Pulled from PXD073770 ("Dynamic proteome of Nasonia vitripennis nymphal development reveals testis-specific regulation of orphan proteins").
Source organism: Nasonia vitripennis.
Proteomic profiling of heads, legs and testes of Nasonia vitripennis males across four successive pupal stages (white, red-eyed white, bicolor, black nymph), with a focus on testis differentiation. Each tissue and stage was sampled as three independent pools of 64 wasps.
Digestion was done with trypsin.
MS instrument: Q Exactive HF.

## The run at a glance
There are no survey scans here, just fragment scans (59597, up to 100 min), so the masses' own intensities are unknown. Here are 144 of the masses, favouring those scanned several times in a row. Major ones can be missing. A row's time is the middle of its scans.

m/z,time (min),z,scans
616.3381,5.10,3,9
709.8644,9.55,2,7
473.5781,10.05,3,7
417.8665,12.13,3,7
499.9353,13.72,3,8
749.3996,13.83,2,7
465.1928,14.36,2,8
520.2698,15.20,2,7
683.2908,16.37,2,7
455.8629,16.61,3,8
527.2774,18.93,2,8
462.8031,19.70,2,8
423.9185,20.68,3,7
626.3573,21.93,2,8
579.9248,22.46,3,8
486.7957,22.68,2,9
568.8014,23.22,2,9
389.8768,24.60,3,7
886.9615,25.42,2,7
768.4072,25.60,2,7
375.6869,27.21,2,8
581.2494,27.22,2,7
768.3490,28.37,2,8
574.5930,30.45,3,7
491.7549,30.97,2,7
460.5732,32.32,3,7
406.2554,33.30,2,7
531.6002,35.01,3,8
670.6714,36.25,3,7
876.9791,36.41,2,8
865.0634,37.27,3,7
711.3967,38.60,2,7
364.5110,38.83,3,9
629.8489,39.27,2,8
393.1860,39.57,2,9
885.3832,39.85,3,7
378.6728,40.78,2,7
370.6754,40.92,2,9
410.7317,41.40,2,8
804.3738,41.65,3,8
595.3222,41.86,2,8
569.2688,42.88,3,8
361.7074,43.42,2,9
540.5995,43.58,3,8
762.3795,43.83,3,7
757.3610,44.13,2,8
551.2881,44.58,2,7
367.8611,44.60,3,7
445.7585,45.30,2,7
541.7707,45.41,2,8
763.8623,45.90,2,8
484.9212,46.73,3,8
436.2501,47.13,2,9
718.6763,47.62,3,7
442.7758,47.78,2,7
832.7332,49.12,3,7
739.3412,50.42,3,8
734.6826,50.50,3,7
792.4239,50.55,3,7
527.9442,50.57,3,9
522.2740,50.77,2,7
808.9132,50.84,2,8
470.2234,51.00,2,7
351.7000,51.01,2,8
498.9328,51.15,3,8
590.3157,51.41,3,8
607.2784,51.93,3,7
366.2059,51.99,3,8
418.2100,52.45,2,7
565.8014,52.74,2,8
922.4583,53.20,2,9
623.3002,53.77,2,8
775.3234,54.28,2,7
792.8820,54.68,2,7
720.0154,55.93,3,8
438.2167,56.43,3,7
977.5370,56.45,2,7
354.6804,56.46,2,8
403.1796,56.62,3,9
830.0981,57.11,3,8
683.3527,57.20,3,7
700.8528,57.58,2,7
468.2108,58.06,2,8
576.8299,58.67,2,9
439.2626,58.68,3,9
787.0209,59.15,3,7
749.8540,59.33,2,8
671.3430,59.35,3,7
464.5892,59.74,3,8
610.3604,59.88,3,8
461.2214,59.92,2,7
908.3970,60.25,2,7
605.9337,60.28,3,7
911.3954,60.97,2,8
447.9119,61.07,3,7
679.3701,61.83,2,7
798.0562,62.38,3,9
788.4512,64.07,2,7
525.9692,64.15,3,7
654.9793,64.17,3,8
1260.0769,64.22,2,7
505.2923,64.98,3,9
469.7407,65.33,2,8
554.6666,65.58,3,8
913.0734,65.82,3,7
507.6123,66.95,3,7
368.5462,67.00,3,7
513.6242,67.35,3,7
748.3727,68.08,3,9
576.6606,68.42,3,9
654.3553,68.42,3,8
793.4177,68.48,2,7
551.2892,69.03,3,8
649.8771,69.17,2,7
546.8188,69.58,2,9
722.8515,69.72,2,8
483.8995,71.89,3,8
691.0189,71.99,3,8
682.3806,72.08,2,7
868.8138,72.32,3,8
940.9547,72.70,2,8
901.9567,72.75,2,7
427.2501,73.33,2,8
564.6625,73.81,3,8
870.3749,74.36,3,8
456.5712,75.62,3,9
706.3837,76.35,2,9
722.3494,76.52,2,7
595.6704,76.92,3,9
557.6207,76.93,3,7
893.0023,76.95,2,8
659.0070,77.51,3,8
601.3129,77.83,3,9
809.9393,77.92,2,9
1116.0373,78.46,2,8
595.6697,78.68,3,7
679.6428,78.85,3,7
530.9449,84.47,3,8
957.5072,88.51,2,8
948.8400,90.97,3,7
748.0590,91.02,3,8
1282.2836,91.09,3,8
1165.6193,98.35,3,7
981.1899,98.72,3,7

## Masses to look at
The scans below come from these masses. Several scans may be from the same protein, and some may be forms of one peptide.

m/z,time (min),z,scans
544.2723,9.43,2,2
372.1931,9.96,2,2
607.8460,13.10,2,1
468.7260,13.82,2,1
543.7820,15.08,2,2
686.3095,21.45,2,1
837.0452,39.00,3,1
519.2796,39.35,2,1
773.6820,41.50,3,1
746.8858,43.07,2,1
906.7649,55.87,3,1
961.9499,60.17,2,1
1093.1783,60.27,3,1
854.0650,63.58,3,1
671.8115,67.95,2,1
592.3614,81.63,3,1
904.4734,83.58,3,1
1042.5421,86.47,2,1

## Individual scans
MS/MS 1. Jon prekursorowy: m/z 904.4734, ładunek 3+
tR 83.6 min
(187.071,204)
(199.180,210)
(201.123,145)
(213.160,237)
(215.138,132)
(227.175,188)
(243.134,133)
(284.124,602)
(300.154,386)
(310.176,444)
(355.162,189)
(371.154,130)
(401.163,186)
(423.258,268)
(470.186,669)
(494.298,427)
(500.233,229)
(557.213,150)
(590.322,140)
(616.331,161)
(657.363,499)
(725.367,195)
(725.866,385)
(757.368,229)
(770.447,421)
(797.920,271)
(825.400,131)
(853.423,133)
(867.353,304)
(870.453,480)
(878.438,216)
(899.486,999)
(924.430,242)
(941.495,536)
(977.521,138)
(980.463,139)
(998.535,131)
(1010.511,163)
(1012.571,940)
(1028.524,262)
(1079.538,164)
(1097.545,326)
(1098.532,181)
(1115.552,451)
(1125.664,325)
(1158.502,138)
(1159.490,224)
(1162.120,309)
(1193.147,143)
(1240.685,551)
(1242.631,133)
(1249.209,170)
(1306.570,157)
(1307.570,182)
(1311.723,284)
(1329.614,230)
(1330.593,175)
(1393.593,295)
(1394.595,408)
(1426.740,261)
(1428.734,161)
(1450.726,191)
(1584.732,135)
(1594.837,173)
Matched peaks:
* 899.49 = y7+
* 1012.57 = y8+
* 470.19 = int. PADAD
* 284.12 = int. PAD
* 1240.69 = y10+
* 941.50 = b9+
* 657.36 = y5+
* 870.45 = b8+
* 1115.55 = b11+
* 310.18 = y2+
* 494.30 = y4+
* 770.45 = y6+
* 300.15 = int. ADL
* 1097.55 = b11-H2O+
* 1125.66 = y9+
* 1311.72 = y11+
* 797.92 = y14++
* 423.26 = y3+
* 1028.52 = b10+
* 1426.74 = y12+
* 757.37 = b7+
* 500.23 = b5+
* 199.18 = int. LL-CO
* 187.07 = int. AD
* 355.16 = int. PADA
* 227.18 = int. LL
* 401.16 = b4+
* 1098.53 = b11-NH3+
* 1594.84 = y14+
* 1010.51 = b10-H2O+
* 1584.73 = b16+
* 243.13 = int. EL
* 853.42 = b8-NH3+
* 215.14 = int. EL-CO
* 371.15 = int. SPAD
Proposed peptides:
- AAEEVKELASSPADADLLELYALYK isolated at M+2	very high

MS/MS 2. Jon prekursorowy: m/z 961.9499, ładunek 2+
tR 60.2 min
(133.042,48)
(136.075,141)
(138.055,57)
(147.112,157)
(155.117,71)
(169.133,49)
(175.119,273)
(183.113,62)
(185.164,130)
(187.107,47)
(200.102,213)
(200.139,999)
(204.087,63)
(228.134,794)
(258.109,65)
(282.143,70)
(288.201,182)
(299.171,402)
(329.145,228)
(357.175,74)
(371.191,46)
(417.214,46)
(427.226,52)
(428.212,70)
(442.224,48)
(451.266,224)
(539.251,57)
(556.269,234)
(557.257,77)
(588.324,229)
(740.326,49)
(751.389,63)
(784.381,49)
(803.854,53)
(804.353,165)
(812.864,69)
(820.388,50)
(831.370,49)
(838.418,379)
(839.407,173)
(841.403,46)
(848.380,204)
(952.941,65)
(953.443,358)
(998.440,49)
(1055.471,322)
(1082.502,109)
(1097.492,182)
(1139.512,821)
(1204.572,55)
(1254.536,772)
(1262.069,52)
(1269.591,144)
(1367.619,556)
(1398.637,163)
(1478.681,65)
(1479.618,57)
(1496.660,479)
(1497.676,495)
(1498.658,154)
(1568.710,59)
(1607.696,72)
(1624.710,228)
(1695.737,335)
Matched peaks:
* 200.14 = a2+
* 1139.51 = y9+
* 228.13 = b2+
* 1254.54 = y10+
* 1367.62 = y11+
* 1496.66 = y12+
* 299.17 = b3+
* 838.42 = y6+
* 953.44 = y7+
* 175.12 = y1+
* 556.27 = b5+
* 588.32 = y4+
* 329.15 = int. AQE
* 1624.71 = y13+
* 451.27 = y3+
* 200.10 = int. AQ
* 848.38 = y14++
* 288.20 = y2+
* 804.35 = y13-NH3++
* 136.08 = Imm-Y
* 1607.70 = y13-NH3+
* 282.14 = b3-NH3+
* 812.86 = y13++
* 258.11 = int. QE
* 952.94 = prec-H2O++
* 751.39 = y5+
* 803.85 = y13-H2O++
* 427.23 = b4+
* 784.38 = b7+
* 740.33 = y12-NH3++
* 371.19 = int. QEL
* 841.40 = b8+
Proposed peptides:
- NIAQELDGEDSYHYLR	very high

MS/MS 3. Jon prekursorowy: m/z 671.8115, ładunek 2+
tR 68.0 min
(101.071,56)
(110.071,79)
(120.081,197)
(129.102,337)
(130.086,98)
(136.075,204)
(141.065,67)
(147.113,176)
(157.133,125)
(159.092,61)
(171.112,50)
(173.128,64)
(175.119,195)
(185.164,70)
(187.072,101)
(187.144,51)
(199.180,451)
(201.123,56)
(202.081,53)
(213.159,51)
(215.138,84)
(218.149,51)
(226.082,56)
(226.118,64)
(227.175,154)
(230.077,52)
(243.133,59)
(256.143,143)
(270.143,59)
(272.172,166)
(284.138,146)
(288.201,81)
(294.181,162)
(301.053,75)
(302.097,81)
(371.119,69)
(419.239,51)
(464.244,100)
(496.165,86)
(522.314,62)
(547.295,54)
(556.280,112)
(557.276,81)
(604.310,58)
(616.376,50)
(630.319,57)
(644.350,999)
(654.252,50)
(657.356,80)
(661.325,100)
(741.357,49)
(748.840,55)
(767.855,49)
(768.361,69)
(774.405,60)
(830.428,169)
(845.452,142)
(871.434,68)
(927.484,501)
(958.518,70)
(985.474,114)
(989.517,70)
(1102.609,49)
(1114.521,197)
Matched peaks:
* 644.35 = y5+
* 927.48 = y7+
* 120.08 = Imm-F
* 175.12 = y1+
* 830.43 = y6+
* 272.17 = y2+
* 187.07 = b2+
* 464.24 = y7++
* 496.17 = b5-NH3+
* 302.10 = b3+
* 159.09 = Imm-W
* 101.07 = Imm-Q
* 547.30 = y4+
* 419.24 = y3+
Proposed peptides:
- ADDNPWPQFPR	very high

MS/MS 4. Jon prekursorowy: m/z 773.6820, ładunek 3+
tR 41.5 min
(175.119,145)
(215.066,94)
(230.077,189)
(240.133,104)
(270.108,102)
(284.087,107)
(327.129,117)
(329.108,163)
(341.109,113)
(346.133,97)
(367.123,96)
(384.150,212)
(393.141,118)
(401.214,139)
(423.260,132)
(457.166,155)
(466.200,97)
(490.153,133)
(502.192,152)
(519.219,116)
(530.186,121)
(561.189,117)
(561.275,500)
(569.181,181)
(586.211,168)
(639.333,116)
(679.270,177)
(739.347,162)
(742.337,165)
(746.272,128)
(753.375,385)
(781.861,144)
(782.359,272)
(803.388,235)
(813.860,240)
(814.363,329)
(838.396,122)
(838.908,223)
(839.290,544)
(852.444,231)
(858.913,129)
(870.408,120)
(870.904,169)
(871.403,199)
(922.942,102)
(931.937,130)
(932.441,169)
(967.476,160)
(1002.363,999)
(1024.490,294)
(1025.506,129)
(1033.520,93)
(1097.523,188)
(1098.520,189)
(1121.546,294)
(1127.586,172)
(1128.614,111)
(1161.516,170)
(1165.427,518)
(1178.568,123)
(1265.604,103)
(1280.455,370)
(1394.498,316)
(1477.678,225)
Matched peaks:
* 561.28 = y10++
* 753.38 = y6+
* 1024.49 = y9+
* 1121.55 = y10+
* 803.39 = y15++
* 852.44 = y7+
* 1477.68 = y14+
* 569.18 = b5-NH3+
* 932.44 = y17++ M+1
* 586.21 = b5+
* 329.11 = b3+
* 739.35 = y14++
* 967.48 = y8+
* 457.17 = b4+
* 423.26 = y3+
* 931.94 = y17++
* 858.91 = y16-NH3++
* 1178.57 = y11+
* 327.13 = int. GPGD
* 639.33 = y5+
* 1265.60 = y12+
* 270.11 = int. PGD
* 922.94 = y17-H2O++
* 215.07 = b2+
Proposed peptides:
- (+42.01)-GDNQEQKPDSGPGDVNSEYIK	very high

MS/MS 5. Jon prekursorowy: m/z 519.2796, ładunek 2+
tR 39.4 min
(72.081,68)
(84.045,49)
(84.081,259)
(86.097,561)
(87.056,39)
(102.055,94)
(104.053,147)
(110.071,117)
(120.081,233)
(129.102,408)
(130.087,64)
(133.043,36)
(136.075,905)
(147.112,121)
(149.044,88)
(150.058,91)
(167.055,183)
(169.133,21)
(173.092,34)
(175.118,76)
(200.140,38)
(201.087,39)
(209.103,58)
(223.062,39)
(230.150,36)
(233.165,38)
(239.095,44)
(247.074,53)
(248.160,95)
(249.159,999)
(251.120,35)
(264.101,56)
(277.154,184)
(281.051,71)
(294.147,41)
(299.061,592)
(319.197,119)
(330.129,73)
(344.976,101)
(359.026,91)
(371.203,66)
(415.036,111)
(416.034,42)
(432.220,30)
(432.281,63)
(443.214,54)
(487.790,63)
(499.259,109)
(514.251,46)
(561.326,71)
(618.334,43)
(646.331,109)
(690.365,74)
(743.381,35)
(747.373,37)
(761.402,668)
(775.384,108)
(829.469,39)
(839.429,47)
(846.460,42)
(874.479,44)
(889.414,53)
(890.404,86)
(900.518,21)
Matched peaks:
* 249.16 = a2+
* 136.08 = Imm-Y
* 761.40 = y7+
* 86.10 = Imm-L/I
* 129.10 = y1-H2O+
* 84.08 = Imm-K-NH3
* 277.15 = b2+
* 147.11 = y1+
* 319.20 = y3+
* 248.16 = y2+
* 102.06 = Imm-E
* 690.37 = y6+
* 330.13 = int. AEE
* 561.33 = y5+
* 130.09 = y1-NH3+
* 432.28 = y4+
* 443.21 = int. IAEE
* 84.05 = Imm-E-H2O
* 874.48 = y8+
* 201.09 = int. AE
* 230.15 = y2-H2O+
* 173.09 = int. AT
Proposed peptides:
- YIAEELATK	very high
Probable second peptide in the scan: RVDQFENM/2 at m/z 519.74, with y1+ 150.06, y2+ 264.10, b3+ 371.20, b4+ 499.26, b5+ 646.33, b7+ 889.41

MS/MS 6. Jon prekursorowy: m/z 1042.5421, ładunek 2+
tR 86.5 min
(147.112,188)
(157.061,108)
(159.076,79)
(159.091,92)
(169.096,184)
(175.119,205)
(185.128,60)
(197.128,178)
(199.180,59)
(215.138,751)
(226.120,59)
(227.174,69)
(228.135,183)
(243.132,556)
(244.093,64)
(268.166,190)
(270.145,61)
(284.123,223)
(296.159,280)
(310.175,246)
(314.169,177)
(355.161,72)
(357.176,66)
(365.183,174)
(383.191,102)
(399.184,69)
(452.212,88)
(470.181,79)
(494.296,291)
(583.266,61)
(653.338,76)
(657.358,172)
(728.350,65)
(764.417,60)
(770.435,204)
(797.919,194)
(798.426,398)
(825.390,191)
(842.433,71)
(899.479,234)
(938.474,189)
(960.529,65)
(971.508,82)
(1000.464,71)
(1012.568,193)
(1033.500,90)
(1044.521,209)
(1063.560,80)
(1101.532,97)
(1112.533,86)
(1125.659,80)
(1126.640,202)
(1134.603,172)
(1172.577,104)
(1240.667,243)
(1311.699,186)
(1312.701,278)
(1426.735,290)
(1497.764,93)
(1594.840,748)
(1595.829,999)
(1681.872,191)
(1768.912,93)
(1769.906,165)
Matched peaks:
* 215.14 = a2+
* 1594.84 = y14+
* 243.13 = b2+
* 798.43 = y14++ M+1
* 494.30 = y4+
* 1426.74 = y12+
* 296.16 = b3-H2O+
* 1312.70 = y11+ M+1
* 310.18 = y2+
* 1240.67 = y10+
* 899.48 = y7+
* 284.12 = int. PAD
* 770.44 = y6+
* 797.92 = y14++
* 1012.57 = y8+
* 1681.87 = y15+
* 147.11 = y1+
* 1311.70 = y11+
* 169.10 = int. PA
* 314.17 = b3+
* 657.36 = y5+
* 1769.91 = y16+ M+1
* 383.19 = b4-H2O+
* 1768.91 = y16+
* 1497.76 = y13+
* 1125.66 = y9+
* 159.08 = int. AS
* 355.16 = int. PADA
* 227.17 = int. LL
* 583.27 = int. PADADL
* 185.13 = int. LA
* 199.18 = int. LL-CO
Proposed peptides:
- ELASSPADADLLELYALYK isolated at M+2	very high

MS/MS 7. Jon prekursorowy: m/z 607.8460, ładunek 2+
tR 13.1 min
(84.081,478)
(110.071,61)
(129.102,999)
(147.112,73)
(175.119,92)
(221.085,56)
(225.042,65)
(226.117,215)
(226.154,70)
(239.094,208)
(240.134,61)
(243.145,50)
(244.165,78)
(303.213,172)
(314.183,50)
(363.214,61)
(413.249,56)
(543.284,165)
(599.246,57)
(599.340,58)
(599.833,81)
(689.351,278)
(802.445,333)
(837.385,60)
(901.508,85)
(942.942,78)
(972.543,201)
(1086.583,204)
Matched peaks:
* 84.08 = Imm-K-NH3
* 802.45 = y7+
* 689.35 = y6+
* 226.12 = b2-NH3+
* 1086.58 = y10+
* 972.54 = y9+
* 303.21 = y2+
* 175.12 = y1+
* 901.51 = y8+
* 599.34 = prec-NH3++
* 413.25 = b4+
* 243.15 = b2+
* 314.18 = b3+
Proposed peptides:
- KNAVLGEAEKR	very high

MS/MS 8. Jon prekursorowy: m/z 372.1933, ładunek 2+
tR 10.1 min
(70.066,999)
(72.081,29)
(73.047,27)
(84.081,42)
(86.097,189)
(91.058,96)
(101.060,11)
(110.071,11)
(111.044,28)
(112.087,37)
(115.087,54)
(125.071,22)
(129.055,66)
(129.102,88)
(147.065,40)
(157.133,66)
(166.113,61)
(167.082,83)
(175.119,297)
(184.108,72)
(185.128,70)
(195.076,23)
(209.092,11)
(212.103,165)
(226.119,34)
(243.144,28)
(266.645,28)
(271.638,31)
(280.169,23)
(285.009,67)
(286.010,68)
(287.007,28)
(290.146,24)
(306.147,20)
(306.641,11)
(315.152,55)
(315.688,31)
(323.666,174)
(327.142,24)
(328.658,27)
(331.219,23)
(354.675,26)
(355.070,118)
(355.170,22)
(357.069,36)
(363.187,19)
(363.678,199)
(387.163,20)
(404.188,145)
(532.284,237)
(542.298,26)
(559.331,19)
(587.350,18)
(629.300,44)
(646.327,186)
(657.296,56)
Matched peaks: no assignments
Proposed peptides: no peptide assigned

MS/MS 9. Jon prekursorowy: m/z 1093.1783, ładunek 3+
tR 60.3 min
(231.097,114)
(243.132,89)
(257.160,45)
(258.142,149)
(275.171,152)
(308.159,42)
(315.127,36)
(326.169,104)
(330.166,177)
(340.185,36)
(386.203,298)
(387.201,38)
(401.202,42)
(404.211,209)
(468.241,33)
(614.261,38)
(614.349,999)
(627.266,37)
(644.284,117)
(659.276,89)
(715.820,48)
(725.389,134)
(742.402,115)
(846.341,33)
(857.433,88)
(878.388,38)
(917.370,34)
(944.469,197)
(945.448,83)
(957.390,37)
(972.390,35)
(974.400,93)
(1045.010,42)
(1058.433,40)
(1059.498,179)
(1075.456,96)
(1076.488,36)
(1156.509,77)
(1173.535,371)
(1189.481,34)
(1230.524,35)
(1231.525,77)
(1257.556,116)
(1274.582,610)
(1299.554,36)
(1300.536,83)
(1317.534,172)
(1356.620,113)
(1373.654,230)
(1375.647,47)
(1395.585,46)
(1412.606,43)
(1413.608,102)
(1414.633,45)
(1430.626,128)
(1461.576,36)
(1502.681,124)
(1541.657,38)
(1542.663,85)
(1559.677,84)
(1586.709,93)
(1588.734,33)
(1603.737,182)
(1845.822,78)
Matched peaks:
* 614.35 = y5+
* 1274.58 = y11+
* 1173.54 = y10+
* 386.20 = y3-H2O+
* 1373.65 = y12+
* 404.21 = y3+
* 944.47 = y8+
* 1603.74 = y14+
* 1059.50 = y9+
* 330.17 = b3+
* 1317.53 = b12+
* 275.17 = y2+
* 258.14 = y2-NH3+
* 725.39 = y6-NH3+
* 1430.63 = b13+
* 1502.68 = y13+
* 644.28 = b6+
* 1257.56 = y11-NH3+
* 742.40 = y6+
* 231.10 = int. TE
* 1356.62 = y12-NH3+
* 1413.61 = b13-NH3+
* 1075.46 = b10+
* 1586.71 = y14-NH3+
* 974.40 = b9+
* 243.13 = int. IE
* 857.43 = y7+
* 1542.66 = b14-NH3+
* 1559.68 = b14+
* 1300.54 = b12-NH3+
* 1156.51 = y10-NH3+
* 257.16 = y2-H2O+
* 1412.61 = b13-H2O+
* 401.20 = b4+
* 1058.43 = b10-NH3+
* 1541.66 = b14-H2O+
* 957.39 = b9-NH3+
* 627.27 = b6-NH3+
* 340.19 = int. PIE
* 315.13 = int. EAN
* 1299.55 = b12-H2O+
* 1189.48 = b11+
* 468.24 = int. QPIE
* 846.34 = b8+
Proposed peptides:
- TVEANESDQTNQIEITEVTNDSDQPIEQK isolated at M+2	very high

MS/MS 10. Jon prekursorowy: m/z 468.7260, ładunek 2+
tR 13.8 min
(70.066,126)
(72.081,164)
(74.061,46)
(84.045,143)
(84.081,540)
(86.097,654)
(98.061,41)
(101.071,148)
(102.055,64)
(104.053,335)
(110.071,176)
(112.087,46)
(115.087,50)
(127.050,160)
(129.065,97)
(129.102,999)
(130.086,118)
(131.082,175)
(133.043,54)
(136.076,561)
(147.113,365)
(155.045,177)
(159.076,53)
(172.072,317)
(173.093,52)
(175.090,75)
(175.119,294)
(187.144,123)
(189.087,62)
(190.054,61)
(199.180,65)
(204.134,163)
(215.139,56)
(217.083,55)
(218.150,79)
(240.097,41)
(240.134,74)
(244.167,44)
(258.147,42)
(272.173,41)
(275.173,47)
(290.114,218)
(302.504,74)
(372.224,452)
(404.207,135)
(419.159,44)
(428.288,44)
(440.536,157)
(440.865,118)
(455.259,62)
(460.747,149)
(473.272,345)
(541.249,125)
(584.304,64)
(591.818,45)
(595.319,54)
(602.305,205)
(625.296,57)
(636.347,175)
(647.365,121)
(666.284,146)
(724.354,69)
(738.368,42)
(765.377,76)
Matched peaks:
* 129.10 = y1-H2O+
* 136.08 = Imm-Y
* 84.08 = Imm-K-NH3
* 372.22 = y4+
* 147.11 = y1+
* 473.27 = y5+
* 172.07 = b2+
* 155.05 = b2-NH3+
* 204.13 = y2+
* 84.05 = Imm-E-H2O
* 70.07 = Imm-P
* 130.09 = y1-NH3+
* 765.38 = y7+
* 584.30 = y6-H2O+
* 102.06 = Imm-E
* 455.26 = y5-H2O+
* 275.17 = y3+
* 74.06 = Imm-T
* 258.15 = y3-NH3+
Proposed peptides:
- GNYETPAGK	very high

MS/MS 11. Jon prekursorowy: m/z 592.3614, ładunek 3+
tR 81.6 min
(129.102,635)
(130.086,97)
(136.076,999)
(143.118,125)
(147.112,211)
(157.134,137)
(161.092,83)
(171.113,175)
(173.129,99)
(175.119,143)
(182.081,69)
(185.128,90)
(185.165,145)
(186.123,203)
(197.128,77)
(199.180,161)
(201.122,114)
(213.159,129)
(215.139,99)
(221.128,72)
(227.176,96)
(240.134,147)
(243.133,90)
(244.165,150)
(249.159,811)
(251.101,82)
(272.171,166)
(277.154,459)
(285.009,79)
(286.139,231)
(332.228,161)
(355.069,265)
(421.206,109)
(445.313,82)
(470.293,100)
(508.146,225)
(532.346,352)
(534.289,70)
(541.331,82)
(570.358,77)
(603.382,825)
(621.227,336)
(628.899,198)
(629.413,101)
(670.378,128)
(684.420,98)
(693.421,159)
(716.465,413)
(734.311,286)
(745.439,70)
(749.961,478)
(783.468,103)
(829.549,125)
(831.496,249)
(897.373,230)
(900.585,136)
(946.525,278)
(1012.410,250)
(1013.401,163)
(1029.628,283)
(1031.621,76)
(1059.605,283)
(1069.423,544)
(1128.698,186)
Matched peaks:
* 136.08 = Imm-Y
* 603.38 = y6+
* 249.16 = a2+
* 129.10 = y1-H2O+
* 749.96 = y14++
* 277.15 = b2+
* 716.47 = y7+
* 532.35 = y5+
* 1059.61 = b9+
* 1029.63 = y10+
* 946.53 = b8+
* 831.50 = y15++
* 147.11 = y1+
* 186.12 = int. GK
* 628.90 = y12++
* 1128.70 = y11+
* 171.11 = int. IG
* 199.18 = int. LI-CO
* 332.23 = y3+
* 693.42 = y13++
* 157.13 = int. AL-CO
* 900.59 = y9+
* 829.55 = y8+
* 143.12 = int. IG-CO
* 201.12 = int. SI
* 470.29 = int. IEKV
* 215.14 = int. IE-CO
* 173.13 = int. SI-CO
* 684.42 = y13-H2O++
* 130.09 = y1-NH3+
* 227.18 = int. LI
* 243.13 = int. IE
* 185.13 = int. AL
* 445.31 = y4+
* 534.29 = int. YIEK
Proposed peptides:
- LYIEKVEALIASIGKK	very high

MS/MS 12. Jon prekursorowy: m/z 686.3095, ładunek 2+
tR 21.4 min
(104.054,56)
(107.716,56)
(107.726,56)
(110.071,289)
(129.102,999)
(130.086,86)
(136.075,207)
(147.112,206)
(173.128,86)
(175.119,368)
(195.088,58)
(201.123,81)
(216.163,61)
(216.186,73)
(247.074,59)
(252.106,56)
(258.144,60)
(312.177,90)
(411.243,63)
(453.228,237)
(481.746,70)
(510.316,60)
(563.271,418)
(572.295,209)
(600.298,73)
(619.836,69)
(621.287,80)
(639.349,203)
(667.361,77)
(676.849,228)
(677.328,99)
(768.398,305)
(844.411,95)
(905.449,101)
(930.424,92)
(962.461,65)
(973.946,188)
Matched peaks:
* 563.27 = y9++
* 175.12 = y1+
* 768.40 = y6+
* 110.07 = Imm-H
* 453.23 = y7++
* 136.08 = Imm-Y
* 639.35 = y5+
* 905.45 = y7+
* 312.18 = y2+
* 481.75 = y8++
* 411.24 = y3+
* 510.32 = y4+
* 247.07 = b2+
* 195.09 = int. GH
* 104.05 = Imm-M
Proposed peptides:
- MDYGHEEVVHR	very high

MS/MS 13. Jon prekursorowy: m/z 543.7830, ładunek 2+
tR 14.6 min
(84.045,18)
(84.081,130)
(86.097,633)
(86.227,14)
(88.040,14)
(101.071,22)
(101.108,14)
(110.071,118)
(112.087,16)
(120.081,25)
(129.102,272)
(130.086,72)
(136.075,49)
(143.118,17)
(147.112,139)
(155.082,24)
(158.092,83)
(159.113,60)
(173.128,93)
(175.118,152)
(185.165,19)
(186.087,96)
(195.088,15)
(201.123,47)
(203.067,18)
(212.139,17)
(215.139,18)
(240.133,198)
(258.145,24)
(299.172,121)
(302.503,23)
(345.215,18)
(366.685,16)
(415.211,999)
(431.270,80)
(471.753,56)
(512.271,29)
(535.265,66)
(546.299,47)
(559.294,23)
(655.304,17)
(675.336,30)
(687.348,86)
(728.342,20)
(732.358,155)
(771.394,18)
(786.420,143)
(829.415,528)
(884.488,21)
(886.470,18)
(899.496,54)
Matched peaks:
* 415.21 = y8++
* 86.10 = Imm-L/I
* 829.42 = y8+
* 240.13 = b3-H2O+
* 732.36 = y7+
* 175.12 = y1+
* 84.08 = Imm-K-NH3
* 173.13 = int. SL-CO
* 158.09 = y1-NH3+
* 431.27 = y4+
* 535.27 = prec-NH3++
* 471.75 = y9++
* 201.12 = int. SL
* 546.30 = y5+
* 675.34 = y6+
* 155.08 = int. PG
* 258.15 = b3+
* 84.05 = Imm-E-H2O
* 366.69 = y7++
* 112.09 = Imm-R-NH3
* 101.11 = Imm-K
* 88.04 = Imm-D
Proposed peptides:
- GSLPGEDAGKR	very high
Probable second peptide in the scan: NAIVQQQQR/2 at m/z 542.80, with b2+ 186.09, b3+ 299.17, y4+ 559.29, y5+ 687.35, y6+ 786.42

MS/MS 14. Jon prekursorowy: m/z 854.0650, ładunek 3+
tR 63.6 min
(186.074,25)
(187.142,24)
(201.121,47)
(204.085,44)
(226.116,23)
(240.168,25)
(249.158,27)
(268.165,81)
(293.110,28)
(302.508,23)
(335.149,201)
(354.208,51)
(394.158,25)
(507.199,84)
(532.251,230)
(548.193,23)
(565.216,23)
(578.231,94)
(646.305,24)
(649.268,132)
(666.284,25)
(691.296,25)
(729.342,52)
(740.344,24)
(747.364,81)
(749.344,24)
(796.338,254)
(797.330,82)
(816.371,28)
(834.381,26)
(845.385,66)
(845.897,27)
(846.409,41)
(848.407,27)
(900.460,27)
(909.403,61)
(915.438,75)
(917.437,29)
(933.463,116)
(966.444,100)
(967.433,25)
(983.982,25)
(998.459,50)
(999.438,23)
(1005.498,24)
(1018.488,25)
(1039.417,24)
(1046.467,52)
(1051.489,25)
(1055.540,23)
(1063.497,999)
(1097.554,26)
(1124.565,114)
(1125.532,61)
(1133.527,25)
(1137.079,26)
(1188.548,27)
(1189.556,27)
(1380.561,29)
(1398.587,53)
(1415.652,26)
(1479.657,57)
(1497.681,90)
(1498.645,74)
Matched peaks:
* 1063.50 = y10+
* 796.34 = y7+
* 532.25 = y10++
* 335.15 = y2+
* 649.27 = y6+
* 966.44 = y9+
* 578.23 = y5+
* 1497.68 = b14+
* 507.20 = y4+
* 268.17 = int. PGI
* 1479.66 = b14-H2O+
* 1046.47 = y10-NH3+
* 293.11 = int. YE
* 691.30 = b13-NH3++
* 394.16 = int. YET
* 1018.49 = b20-H2O++
* 740.34 = y14++
* 749.34 = b14++
* 548.19 = b5-NH3+
* 226.12 = int. PAG
Proposed peptides:
- GNYETPAGKYETSVPGIFAAGDC(+57.02)R	high

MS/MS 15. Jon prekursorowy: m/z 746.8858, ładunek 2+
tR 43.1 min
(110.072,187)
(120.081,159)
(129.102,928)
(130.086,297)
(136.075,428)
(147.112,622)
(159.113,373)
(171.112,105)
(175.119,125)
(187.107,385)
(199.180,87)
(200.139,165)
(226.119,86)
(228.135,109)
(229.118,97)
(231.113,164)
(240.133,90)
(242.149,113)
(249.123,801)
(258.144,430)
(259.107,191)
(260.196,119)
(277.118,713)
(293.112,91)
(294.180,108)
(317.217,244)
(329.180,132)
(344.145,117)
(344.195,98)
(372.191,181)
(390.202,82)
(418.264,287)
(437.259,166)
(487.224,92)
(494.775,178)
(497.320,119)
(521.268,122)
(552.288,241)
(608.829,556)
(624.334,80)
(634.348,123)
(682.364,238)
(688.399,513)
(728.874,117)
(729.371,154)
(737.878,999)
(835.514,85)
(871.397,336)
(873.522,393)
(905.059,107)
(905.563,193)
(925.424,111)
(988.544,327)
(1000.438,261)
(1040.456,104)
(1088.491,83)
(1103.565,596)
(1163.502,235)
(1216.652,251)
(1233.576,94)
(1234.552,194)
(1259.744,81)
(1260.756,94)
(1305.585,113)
Matched peaks:
* 737.88 = prec-H2O++
* 129.10 = y1-H2O+
* 249.12 = a2+
* 277.12 = b2+
* 147.11 = y1+
* 1103.57 = y11+
* 608.83 = y12++
* 688.40 = y7+
* 258.14 = int. VTG
* 873.52 = y9+
* 988.54 = y10+
* 130.09 = y1-NH3+
* 418.26 = y4+
* 1216.65 = y12+
* 317.22 = y3+
* 552.29 = y11++
* 682.36 = y13++
* 259.11 = b2-H2O+
* 372.19 = b3-H2O+
* 494.78 = y10++
* 437.26 = y9++
* 120.08 = Imm-F
* 260.20 = y2+
* 344.15 = int. LDD
* 171.11 = int. GI
* 229.12 = int. LD
* 1233.58 = b12+
* 487.22 = b4-H2O+
* 240.13 = int. VTG-H2O
* 390.20 = b3+
Proposed peptides:
- EFLDDGKGNVTGIK	very high

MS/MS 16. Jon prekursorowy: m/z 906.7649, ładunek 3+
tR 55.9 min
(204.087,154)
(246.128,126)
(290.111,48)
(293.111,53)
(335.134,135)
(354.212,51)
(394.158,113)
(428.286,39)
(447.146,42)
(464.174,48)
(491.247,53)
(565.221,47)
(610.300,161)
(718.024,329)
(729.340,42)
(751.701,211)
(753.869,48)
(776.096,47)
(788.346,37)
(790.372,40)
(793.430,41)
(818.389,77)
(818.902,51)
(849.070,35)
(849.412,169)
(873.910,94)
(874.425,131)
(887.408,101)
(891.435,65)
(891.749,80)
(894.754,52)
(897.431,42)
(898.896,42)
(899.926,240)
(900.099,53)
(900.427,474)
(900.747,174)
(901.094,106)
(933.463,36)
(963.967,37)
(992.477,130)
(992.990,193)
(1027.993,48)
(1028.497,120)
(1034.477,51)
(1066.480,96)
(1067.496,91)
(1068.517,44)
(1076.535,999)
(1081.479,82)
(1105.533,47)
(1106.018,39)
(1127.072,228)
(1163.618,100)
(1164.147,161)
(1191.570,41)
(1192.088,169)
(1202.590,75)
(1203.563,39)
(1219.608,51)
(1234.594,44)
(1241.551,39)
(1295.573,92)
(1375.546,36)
Matched peaks:
* 1076.54 = y20++
* 900.43 = prec-NH3+++
* 899.93 = y16++
* 1127.07 = y21++
* 849.41 = y23+++ M+1
* 610.30 = y11++
* 335.13 = b3+
* 874.43 = b17-NH3++
* 992.48 = y18++
* 246.13 = y3++
* 1028.50 = y19++ M+1
* 394.16 = int. YET
* 873.91 = b17-H2O++
* 1081.48 = b10+
* 818.39 = y15++
* 1202.59 = y11-NH3+
* 891.44 = y16-NH3++
* 293.11 = int. YE
* 491.25 = y3+
* 900.10 = prec-H2O+++
* 354.21 = int. PAGK
* 1219.61 = y11+
* 753.87 = y14++
* 1027.99 = y19++
* 464.17 = b4+
* 1105.53 = y10-NH3+
* 565.22 = b5+
* 447.15 = b4-NH3+
* 1191.57 = y22++
* 963.97 = y17++
* 788.35 = y7-NH3+
* 849.07 = y23+++
Proposed peptides:
- GNYETPAGKYETSVPGIFAAGDC(+57.02)RR isolated at M+2	high

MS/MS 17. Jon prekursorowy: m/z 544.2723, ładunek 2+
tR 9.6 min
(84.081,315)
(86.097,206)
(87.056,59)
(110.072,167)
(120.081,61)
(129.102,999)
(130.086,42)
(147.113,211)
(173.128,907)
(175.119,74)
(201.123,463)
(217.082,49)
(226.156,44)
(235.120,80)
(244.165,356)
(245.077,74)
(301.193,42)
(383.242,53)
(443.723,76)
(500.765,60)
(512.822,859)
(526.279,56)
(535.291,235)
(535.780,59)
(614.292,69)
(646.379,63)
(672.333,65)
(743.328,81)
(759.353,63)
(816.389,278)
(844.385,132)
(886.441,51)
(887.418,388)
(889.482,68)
Matched peaks:
* 129.10 = y1-H2O+
* 244.17 = y2+
* 84.08 = Imm-K-NH3
* 816.39 = a7+
* 147.11 = y1+
* 86.10 = Imm-L/I
* 844.39 = b7+
* 743.33 = b6+
* 614.29 = b5+
* 87.06 = Imm-N
* 226.16 = y2-H2O+
* 130.09 = y1-NH3+
Proposed peptides:
- RINDDETPK	high

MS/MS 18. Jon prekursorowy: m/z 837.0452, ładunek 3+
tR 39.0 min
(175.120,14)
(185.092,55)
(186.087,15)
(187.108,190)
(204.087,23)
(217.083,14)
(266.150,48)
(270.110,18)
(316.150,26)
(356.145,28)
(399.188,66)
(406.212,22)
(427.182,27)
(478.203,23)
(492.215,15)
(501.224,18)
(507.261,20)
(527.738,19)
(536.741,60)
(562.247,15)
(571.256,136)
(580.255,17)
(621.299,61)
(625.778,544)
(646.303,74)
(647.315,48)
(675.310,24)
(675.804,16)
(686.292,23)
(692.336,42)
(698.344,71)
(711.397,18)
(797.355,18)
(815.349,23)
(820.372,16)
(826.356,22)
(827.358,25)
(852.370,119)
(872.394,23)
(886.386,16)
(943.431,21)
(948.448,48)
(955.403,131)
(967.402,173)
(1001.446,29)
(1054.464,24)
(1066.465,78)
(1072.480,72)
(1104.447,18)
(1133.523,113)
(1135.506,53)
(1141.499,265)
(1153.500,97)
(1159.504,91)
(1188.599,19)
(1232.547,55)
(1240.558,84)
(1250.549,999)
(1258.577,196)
Matched peaks: no assignments
Proposed peptides: unidentified
Part of the spectrum fits: SVESKDPEEASVPSVDC(+57.02)ANTC(+57.02)VK/3 at m/z 836.71, with b2+ 187.11, b3+ 316.15, y3+ 406.21, y4+ 507.26, y5+ 621.30, b6+ 646.30, y6+ 692.34, y7+ 852.37, b8+ 872.39, y8+ 967.40, b9+ 1001.45, y9+ 1066.47, b10+ 1072.48, y10+ 1153.50, b11+ 1159.50, y11+ 1250.55, b12+ 1258.58

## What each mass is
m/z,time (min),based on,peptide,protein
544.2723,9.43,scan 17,RINDDETPK,Small ubiquitin-related modifier (A0A7M7G8N8)
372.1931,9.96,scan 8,unknown,-
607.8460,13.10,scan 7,KNAVLGEAEKR,Translin-associated protein X (A0A7M7GDN6)
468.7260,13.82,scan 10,GNYETPAGK,glutamate synthase (NADH) (A0A7M7QRP9)
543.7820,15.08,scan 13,GSLPGEDAGKR,RRM domain-containing protein (A0A7M7Q8D2)
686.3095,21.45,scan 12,MDYGHEEVVHR,glutamate synthase (NADH) (A0A7M7QRP9)
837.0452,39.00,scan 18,unknown,-
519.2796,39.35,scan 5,YIAEELATK,glutamate synthase (NADH) (A0A7M7QRP9)
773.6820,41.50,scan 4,(+42.01)-GDNQEQKPDSGPGDVNSEYIK,Small ubiquitin-related modifier (A0A7M7G8N8)
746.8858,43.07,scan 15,EFLDDGKGNVTGIK,glutamate synthase (NADH) (A0A7M7QRP9)
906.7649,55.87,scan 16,GNYETPAGKYETSVPGIFAAGDC(+57.02)RR isolated at M+2,glutamate synthase (NADH) (A0A7M7QRP9)
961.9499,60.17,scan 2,NIAQELDGEDSYHYLR,Translin-associated protein X (A0A7M7GDN6)
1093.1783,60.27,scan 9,TVEANESDQTNQIEITEVTNDSDQPIEQK isolated at M+2,Translin-associated protein X (A0A7M7GDN6)
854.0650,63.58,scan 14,GNYETPAGKYETSVPGIFAAGDC(+57.02)R,glutamate synthase (NADH) (A0A7M7QRP9)
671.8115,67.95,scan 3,ADDNPWPQFPR,glutamate synthase (NADH) (A0A7M7QRP9)
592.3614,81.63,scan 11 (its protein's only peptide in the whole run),LYIEKVEALIASIGKK,ACB domain-containing protein (A0A7M7H649) (rests on one peptide)
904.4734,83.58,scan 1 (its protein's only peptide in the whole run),AAEEVKELASSPADADLLELYALYK isolated at M+2,ACB domain-containing protein (A0A7M7H649) (rests on one peptide)
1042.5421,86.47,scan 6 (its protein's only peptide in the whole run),ELASSPADADLLELYALYK isolated at M+2,ACB domain-containing protein (A0A7M7H649) (rests on one peptide)

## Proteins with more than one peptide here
- Scans 1, 6 and 11: 3 peptides of ACB domain-containing protein (103315286, A0A7M7H649). These scans cover residues 10-34 and 74-89 of its 89 residues.
- Scans 2, 7 and 9: 3 peptides of Translin-associated protein X (A0A7M7GDN6). These scans cover residues 92-102, 113-128 and 180-208 of its 326 residues.
- Scans 3, 5, 10, 12, 14, 15 and 16: 7 peptides of glutamate synthase (NADH) (A0A7M7QRP9). These scans cover residues 1901-1911, 1915-1925, 1939-1952, 1995-2003 and 2008-2032 of its 2075 residues.
- Scans 4 and 17: 2 peptides of Small ubiquitin-related modifier (100113962, A0A7M7G8N8). These scans cover residues 2-22 and 69-77 of its 102 residues.